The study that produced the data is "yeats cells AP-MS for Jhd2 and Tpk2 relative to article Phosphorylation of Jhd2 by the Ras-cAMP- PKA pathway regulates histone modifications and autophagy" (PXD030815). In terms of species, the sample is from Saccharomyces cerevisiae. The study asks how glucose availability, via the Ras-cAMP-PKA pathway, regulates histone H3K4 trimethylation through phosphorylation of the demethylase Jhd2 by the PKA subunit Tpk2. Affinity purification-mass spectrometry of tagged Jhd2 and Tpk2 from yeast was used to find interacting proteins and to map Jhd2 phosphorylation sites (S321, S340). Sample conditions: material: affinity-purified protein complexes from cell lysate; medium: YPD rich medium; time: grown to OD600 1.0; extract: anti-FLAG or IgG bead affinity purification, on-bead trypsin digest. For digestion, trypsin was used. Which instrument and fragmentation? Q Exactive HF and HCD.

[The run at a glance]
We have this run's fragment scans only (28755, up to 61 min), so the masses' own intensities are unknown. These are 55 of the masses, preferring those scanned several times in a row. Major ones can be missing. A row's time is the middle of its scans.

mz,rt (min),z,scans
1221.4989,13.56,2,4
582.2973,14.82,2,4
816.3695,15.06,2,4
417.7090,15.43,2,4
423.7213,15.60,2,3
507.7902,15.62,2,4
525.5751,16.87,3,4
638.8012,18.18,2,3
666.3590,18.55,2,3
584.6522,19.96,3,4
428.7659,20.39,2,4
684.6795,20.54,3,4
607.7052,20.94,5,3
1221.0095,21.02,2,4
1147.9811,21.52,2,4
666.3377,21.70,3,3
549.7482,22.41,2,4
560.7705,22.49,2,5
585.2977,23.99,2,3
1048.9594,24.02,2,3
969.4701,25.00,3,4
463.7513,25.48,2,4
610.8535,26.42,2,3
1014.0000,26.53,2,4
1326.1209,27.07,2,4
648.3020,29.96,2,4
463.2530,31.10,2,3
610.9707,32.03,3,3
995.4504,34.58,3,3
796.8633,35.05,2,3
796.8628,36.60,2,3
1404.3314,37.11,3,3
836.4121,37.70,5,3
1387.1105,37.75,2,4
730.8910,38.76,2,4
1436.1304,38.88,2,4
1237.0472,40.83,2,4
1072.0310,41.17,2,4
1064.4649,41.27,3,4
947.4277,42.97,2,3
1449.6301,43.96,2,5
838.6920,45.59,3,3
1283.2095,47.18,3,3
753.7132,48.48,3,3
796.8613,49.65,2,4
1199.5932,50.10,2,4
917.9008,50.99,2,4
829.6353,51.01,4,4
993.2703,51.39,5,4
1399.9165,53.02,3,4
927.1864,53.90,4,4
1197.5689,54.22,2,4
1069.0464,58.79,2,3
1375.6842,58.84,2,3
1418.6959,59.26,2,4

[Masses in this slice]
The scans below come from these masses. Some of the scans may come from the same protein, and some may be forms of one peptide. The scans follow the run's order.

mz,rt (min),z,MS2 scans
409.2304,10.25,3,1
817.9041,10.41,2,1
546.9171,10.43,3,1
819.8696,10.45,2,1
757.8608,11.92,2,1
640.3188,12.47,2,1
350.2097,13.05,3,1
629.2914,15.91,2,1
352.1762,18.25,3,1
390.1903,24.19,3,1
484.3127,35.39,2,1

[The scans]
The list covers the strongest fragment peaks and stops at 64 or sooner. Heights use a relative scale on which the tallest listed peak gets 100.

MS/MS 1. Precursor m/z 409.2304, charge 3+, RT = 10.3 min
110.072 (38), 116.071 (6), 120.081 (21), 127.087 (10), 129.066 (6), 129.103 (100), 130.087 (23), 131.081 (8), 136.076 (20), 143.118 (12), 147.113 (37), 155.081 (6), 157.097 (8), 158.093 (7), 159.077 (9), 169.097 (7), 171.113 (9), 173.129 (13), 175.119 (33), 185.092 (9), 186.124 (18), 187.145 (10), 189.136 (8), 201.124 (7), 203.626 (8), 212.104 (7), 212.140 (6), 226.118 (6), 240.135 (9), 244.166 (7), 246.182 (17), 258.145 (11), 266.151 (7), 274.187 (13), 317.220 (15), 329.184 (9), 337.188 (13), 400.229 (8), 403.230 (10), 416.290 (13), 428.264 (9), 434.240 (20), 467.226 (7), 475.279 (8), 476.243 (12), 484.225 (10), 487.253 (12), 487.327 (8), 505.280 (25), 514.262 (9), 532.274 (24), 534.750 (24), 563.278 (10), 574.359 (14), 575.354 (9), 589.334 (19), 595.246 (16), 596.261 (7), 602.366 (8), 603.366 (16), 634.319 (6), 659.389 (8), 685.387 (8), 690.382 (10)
Rank 1: EKPPAESAVAVK
Match confidence: 0.99
Interpreted peaks: y1-H2O = 129.103 | y1-NH3 = 130.087 | y1 = 147.113 | b3-H2O++ = 169.097 | b2-H2O = 240.135 | y5++ = 244.166 | y2 = 246.182 | b2 = 258.145 | int. PPA = 266.151 | y3 = 317.220 | int. SAVA = 329.184 | b3-H2O = 337.188 | prec-H2O+++ = 403.230 | y4 = 416.290 | b4-H2O = 434.240 | y5 = 487.327 | b5-H2O = 505.280 | y6 = 574.359 | b6-H2O = 634.319 | y7-H2O = 685.387

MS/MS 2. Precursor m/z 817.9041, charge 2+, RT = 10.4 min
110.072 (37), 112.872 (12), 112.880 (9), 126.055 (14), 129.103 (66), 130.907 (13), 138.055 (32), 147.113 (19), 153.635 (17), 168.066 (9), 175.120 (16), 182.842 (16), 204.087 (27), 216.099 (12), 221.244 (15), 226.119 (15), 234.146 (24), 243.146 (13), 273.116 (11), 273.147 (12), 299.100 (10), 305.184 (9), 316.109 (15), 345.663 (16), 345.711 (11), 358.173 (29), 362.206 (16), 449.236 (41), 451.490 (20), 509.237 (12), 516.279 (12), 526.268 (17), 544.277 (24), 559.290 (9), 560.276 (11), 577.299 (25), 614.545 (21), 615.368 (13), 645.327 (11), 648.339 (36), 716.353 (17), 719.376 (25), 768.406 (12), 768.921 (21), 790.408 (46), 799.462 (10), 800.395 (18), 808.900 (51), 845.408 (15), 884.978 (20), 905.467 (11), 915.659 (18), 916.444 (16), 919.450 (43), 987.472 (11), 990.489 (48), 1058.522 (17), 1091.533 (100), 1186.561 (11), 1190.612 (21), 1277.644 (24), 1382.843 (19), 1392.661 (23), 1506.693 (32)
Rank 1: KNDSVTAEAAAQSGASK
Match confidence: 0.99
Interpreted peaks: y1-H2O = 129.103 | y1 = 147.113 | int. QS = 216.099 | b2-NH3 = 226.119 | y2 = 234.146 | b2 = 243.146 | y3 = 305.184 | b3 = 358.173 | y4 = 362.206 | y5 = 449.236 | a5 = 516.279 | b5-H2O = 526.268 | b5 = 544.277 | y6-H2O = 559.290 | y6-NH3 = 560.276 | y6 = 577.299 | b6 = 645.327 | y7 = 648.339 | b7 = 716.353 | y8 = 719.376 | y9 = 790.408 | prec-H2O++ = 808.900 | b8 = 845.408 | b9 = 916.444 | y10 = 919.450 | b10 = 987.472 | y11 = 990.489 | b11 = 1058.522 | y12 = 1091.533 | b12 = 1186.561 | y13 = 1190.612 | y14 = 1277.644 | y15 = 1392.661 | y16 = 1506.693

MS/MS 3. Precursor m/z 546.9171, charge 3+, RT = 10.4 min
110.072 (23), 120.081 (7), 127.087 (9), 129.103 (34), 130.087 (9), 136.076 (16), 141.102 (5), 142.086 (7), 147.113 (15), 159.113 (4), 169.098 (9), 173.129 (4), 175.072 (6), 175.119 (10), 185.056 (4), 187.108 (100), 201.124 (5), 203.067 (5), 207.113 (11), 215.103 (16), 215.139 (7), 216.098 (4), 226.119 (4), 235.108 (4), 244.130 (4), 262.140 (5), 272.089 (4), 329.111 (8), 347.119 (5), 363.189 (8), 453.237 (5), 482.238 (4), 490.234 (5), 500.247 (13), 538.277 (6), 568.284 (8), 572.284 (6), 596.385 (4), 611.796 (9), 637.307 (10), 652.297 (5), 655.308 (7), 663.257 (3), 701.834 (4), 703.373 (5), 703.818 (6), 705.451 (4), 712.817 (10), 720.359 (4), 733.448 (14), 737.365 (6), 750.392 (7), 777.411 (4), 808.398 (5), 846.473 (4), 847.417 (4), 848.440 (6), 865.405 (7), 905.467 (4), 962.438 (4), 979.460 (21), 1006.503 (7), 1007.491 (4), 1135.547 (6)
Rank 1: DVDSSGVNDLHHSEK
Match confidence: 0.99
Interpreted peaks: immonium H = 110.072 | y1-H2O = 129.103 | y1-NH3 = 130.087 | y1 = 147.113 | int. SS = 175.072 | int. DS-H2O = 185.056 | a2 = 187.108 | int. DS = 203.067 | b2 = 215.103 | int. SGV-H2O = 226.119 | int. SGV = 244.130 | int. DSSG = 347.119 | y3 = 363.189 | y4-H2O = 482.238 | y8++ = 490.234 | y4 = 500.247 | y10++ = 568.284 | y11++ = 611.796 | y5 = 637.307 | y12++ = 655.308 | y13-H2O++ = 703.818 | y13++ = 712.817 | y6 = 750.392 | y7-H2O = 847.417 | y8-NH3 = 962.438 | y8 = 979.460 | y10 = 1135.547

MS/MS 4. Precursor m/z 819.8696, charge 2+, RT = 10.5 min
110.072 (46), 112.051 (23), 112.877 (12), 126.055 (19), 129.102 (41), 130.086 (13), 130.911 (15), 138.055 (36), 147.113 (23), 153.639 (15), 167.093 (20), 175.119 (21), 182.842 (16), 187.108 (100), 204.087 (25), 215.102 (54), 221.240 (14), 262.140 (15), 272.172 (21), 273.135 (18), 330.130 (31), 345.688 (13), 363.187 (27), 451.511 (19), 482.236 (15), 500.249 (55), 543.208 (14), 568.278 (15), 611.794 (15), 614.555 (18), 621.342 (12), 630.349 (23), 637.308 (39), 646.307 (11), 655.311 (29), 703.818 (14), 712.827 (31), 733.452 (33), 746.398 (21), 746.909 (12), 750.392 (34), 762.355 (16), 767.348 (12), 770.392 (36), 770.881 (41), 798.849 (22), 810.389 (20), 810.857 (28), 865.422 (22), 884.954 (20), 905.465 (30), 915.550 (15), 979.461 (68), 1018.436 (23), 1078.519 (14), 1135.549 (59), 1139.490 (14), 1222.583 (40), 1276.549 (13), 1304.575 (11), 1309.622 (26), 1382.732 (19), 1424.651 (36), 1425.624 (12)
Same neutral mass as scan 3, at another charge and at about the same time. Shared peaks include scan 3's y5, y6, y8, y10, y10++, y11++, y12++ and y13++.
Rank 1: DVDSSGVNDLHHSEK
Match confidence: 0.99
Interpreted peaks: immonium H = 110.072 | y1-H2O = 129.102 | y1-NH3 = 130.086 | y1 = 147.113 | a2 = 187.108 | b2 = 215.102 | b3 = 330.130 | y3 = 363.187 | y4-H2O = 482.236 | y4 = 500.249 | b6-H2O = 543.208 | y10++ = 568.278 | y11++ = 611.794 | y5 = 637.308 | y12-H2O++ = 646.307 | y12++ = 655.311 | y13-H2O++ = 703.818 | y13++ = 712.827 | y6 = 750.392 | y14++ = 762.355 | prec-H2O++ = 810.857 | y7 = 865.422 | y8 = 979.461 | y9 = 1078.519 | y10 = 1135.549 | b11 = 1139.490 | y11 = 1222.583 | b12 = 1276.549 | y12 = 1309.622 | y13 = 1424.651

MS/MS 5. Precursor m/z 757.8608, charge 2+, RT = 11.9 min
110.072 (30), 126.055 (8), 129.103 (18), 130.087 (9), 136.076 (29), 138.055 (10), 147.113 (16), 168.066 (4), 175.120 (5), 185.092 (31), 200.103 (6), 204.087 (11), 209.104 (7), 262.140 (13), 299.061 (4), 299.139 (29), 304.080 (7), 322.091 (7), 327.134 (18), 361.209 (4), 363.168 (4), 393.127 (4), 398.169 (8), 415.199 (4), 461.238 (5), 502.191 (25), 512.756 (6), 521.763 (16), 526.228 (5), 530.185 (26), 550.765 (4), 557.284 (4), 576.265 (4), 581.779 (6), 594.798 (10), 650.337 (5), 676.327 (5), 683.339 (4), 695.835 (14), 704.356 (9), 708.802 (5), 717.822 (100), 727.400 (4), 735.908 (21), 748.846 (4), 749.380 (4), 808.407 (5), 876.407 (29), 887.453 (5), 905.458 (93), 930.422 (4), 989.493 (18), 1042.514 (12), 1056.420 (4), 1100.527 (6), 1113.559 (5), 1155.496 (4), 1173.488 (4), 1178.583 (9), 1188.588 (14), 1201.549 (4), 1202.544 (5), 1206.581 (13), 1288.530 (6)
Rank 1: YYAQIGDKDNAEK
Match confidence: 0.99
Interpreted peaks: y1-H2O = 129.103 | y1-NH3 = 130.087 | immonium Y = 136.076 | y1 = 147.113 | a2 = 299.139 | b2 = 327.134 | int. YAQ = 363.168 | b3 = 398.169 | y4 = 461.238 | b4 = 526.228 | y10-NH3++ = 550.765 | y5 = 576.265 | y11++ = 594.798 | y12++ = 676.327 | y6 = 704.356 | prec-H2O++ = 748.846 | y8 = 876.407 | y9 = 989.493 | y10-NH3 = 1100.527 | y11 = 1188.588

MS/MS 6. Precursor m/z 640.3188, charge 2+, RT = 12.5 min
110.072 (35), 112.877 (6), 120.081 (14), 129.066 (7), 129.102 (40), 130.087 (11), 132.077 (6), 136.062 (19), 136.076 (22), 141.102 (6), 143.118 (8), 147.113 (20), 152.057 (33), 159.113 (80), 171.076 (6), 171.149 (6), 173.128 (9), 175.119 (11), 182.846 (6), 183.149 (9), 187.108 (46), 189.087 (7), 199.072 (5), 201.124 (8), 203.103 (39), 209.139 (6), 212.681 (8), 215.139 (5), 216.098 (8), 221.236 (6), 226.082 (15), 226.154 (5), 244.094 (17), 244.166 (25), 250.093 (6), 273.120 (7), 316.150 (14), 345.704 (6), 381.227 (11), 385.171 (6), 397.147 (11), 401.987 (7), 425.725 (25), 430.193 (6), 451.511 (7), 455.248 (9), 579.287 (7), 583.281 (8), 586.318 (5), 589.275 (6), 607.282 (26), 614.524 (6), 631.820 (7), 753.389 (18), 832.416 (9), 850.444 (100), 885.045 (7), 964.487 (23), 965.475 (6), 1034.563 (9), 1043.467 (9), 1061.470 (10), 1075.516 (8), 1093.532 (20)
Rank 1: SVENPLGSDHPK
Match confidence: 0.99
Interpreted peaks: immonium H = 110.072 | y1-H2O = 129.102 | y1-NH3 = 130.087 | y1 = 147.113 | a2 = 159.113 | b2 = 187.108 | int. EN-CO = 216.098 | int. EN-H2O = 226.082 | y2-H2O = 226.154 | int. EN = 244.094 | y2 = 244.166 | b3 = 316.150 | y3 = 381.227 | int. GSDH = 397.147 | y8++ = 425.725 | b4 = 430.193 | y5 = 583.281 | int. PLGSDH = 607.282 | y7 = 753.389 | y8 = 850.444 | y9 = 964.487 | y10-H2O = 1075.516 | y10 = 1093.532

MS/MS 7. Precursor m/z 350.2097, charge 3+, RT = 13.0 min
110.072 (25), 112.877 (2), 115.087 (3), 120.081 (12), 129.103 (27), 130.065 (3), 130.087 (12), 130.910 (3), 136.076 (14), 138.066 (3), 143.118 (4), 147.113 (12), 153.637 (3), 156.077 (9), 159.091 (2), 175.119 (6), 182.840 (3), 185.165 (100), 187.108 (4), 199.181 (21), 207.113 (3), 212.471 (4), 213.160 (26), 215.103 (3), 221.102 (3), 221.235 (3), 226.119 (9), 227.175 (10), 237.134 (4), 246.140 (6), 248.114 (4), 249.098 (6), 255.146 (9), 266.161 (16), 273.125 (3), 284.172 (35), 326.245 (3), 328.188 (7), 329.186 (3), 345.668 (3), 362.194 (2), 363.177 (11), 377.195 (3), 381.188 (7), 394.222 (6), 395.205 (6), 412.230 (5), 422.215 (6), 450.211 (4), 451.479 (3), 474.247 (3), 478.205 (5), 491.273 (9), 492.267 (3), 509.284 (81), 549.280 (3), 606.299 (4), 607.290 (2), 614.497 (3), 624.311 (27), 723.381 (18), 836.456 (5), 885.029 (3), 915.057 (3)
Rank 1: VILVDPQHK
Match confidence: 0.99
Interpreted peaks: immonium H = 110.072 | y1-H2O = 129.103 | y1-NH3 = 130.087 | y1 = 147.113 | a2 = 185.165 | int. VD-CO = 187.108 | int. IL-CO = 199.181 | b2 = 213.160 | int. VD = 215.103 | int. PQ = 226.119 | int. IL = 227.175 | y4++ = 255.146 | y2-H2O = 266.161 | y2 = 284.172 | b3 = 326.245 | int. LVD = 328.188 | y6++ = 362.194 | int. PQH = 363.177 | y3-H2O = 394.222 | y3-NH3 = 395.205 | y3 = 412.230 | int. DPQH = 478.205 | y4-H2O = 491.273 | y4 = 509.284 | y5-H2O = 606.299 | y5-NH3 = 607.290 | y5 = 624.311 | y6 = 723.381 | y7 = 836.456

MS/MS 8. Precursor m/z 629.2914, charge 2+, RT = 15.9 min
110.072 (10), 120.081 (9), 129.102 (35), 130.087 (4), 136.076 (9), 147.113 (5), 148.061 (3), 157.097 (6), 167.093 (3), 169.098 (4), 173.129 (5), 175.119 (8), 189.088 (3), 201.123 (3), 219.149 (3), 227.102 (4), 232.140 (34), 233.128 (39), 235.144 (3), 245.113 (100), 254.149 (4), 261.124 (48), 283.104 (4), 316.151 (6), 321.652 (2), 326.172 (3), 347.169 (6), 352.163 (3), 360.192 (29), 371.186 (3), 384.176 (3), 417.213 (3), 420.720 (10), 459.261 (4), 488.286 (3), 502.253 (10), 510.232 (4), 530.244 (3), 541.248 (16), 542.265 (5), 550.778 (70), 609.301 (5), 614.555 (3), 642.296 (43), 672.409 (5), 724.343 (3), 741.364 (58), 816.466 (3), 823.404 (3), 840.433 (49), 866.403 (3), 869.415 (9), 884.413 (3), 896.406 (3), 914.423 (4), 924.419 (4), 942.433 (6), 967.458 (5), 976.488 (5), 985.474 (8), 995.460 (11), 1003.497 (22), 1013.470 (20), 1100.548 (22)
Rank 1: EKDHVEGFAPE
Match confidence: 0.98
Interpreted peaks: immonium H = 110.072 | immonium F = 120.081 | y1 = 148.061 | y2-H2O = 227.102 | y2 = 245.113 | y3 = 316.151 | int. DHV = 352.163 | b4 = 510.232 | b5 = 609.301 | b8-H2O = 924.419 | b8 = 942.433 | a9 = 985.474 | b9-H2O = 995.460 | b9 = 1013.470

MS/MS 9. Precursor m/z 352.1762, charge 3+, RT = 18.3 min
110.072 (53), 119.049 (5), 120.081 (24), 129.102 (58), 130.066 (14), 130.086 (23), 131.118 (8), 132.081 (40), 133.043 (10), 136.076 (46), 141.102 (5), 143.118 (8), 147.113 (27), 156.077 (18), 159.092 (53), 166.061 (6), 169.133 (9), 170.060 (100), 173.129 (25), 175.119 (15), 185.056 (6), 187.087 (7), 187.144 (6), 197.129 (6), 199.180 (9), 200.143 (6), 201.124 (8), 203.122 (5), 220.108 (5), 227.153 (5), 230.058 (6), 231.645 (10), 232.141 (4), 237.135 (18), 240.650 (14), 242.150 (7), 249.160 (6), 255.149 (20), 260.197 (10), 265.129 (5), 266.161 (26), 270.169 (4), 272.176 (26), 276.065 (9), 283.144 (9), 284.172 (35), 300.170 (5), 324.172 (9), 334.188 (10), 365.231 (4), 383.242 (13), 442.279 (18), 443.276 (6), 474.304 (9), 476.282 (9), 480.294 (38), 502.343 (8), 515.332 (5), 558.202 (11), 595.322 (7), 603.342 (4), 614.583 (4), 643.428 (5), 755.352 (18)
Rank 1: WIC(cam)DPVHK
Match confidence: 0.99
Interpreted peaks: immonium H = 110.072 | y1-H2O = 129.102 | y1-NH3 = 130.086 | immonium C(cam) = 133.043 | y1 = 147.113 | immonium W = 159.092 | y4++ = 240.650 | y2-H2O = 266.161 | a2 = 272.176 | y2 = 284.172 | b2 = 300.170 | int. PVH = 334.188 | y3-H2O = 365.231 | y3 = 383.242 | y4 = 480.294 | y5 = 595.322 | y6 = 755.352

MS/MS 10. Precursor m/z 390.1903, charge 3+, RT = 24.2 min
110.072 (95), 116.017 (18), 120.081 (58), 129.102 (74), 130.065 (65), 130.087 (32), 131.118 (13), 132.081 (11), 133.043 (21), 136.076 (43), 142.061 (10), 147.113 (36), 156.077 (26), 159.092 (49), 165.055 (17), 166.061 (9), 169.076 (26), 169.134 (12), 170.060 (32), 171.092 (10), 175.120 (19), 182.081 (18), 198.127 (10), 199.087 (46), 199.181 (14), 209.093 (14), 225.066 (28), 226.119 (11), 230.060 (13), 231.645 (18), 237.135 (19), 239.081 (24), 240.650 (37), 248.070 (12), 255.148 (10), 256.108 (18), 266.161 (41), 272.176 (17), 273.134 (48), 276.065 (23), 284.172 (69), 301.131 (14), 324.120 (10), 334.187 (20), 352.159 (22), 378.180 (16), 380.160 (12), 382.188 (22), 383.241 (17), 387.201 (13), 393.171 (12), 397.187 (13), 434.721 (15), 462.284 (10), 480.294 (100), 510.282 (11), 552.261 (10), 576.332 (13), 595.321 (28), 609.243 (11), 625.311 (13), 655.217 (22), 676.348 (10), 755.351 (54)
Compared with scan 9, the neutral mass is about 114.04 Da heavier. Recurring here: scan 9's y1, y2, y3, y4, y4++, y5 and y6.
Rank 1: NWIC(cam)DPVHK
Match confidence: 0.99
Interpreted peaks: immonium H = 110.072 | y1-H2O = 129.102 | y1-NH3 = 130.087 | immonium C(cam) = 133.043 | y1 = 147.113 | immonium W = 159.092 | y4++ = 240.650 | y2-H2O = 266.161 | a2 = 273.134 | y2 = 284.172 | b2 = 301.131 | int. PVH = 334.187 | y6++ = 378.180 | y3 = 383.241 | b3-NH3 = 397.187 | y7++ = 434.721 | y4-H2O = 462.284 | y4 = 480.294 | y5 = 595.321 | y6 = 755.351

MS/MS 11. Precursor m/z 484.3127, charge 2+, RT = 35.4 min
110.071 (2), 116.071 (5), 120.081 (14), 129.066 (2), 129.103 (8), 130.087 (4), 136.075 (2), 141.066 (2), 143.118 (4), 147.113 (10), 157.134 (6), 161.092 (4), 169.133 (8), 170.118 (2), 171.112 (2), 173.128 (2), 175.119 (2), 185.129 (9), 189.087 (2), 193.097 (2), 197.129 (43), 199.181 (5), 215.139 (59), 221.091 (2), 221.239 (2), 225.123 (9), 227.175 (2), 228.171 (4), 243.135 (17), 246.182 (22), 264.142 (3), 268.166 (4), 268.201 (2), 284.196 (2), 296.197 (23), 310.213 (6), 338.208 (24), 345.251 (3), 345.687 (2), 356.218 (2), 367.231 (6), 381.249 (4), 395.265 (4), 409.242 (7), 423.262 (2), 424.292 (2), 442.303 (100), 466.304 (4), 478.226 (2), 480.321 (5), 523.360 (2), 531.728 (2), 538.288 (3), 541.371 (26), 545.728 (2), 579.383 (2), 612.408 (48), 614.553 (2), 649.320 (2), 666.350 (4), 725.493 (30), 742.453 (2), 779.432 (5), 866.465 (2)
Rank 1: ELLAVPVVK
Match confidence: 0.99
Interpreted peaks: y1-H2O = 129.103 | y1-NH3 = 130.087 | int. AV-CO = 143.118 | y1 = 147.113 | int. LA-CO = 157.134 | int. VP-CO = 169.133 | int. AV = 171.112 | int. LA = 185.129 | int. VP = 197.129 | int. LL-CO = 199.181 | a2 = 215.139 | b2-H2O = 225.123 | int. LL = 227.175 | y2-H2O = 228.171 | b2 = 243.135 | y2 = 246.182 | int. AVP = 268.166 | int. LAV = 284.196 | int. VPV = 296.197 | b3-H2O = 338.208 | y3 = 345.251 | b3 = 356.218 | int. LAVP = 381.249 | int. VPVV = 395.265 | b4-H2O = 409.242 | y4-H2O = 424.292 | y4 = 442.303 | y5 = 541.371 | y6 = 612.408 | y7 = 725.493

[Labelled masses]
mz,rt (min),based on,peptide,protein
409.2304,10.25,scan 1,EKPPAESAVAVK,YHR020W
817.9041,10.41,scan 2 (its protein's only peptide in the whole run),KNDSVTAEAAAQSGASK,YET3 (rests on one peptide)
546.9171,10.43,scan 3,DVDSSGVNDLHHSEK,RPN3
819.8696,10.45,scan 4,DVDSSGVNDLHHSEK,RPN3
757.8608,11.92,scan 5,YYAQIGDKDNAEK,RPN7
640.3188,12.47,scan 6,SVENPLGSDHPK,YHR020W
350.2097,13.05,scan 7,VILVDPQHK,RPL15A (or a close relative)
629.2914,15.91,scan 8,EKDHVEGFAPE,YHR020W
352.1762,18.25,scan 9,WIC(cam)DPVHK,RPL15A
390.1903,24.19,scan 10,NWIC(cam)DPVHK,RPL15A
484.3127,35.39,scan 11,ELLAVPVVK,YHR020W

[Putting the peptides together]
- Scans 1, 6, 8 and 11: 4 peptides of Putative proline--tRNA ligase YHR020W (YHR020W, P38708). These scans cover residues 14-25, 261-271, 370-378 and 426-437 of its 688 residues.
- Scans 7, 9 and 10: 3 peptides of Large ribosomal subunit protein eL15A (RPL15A, P05748). These scans cover residues 132-140 and 149-157 of its 204 residues. 1 of the peptides could also come from a close relative.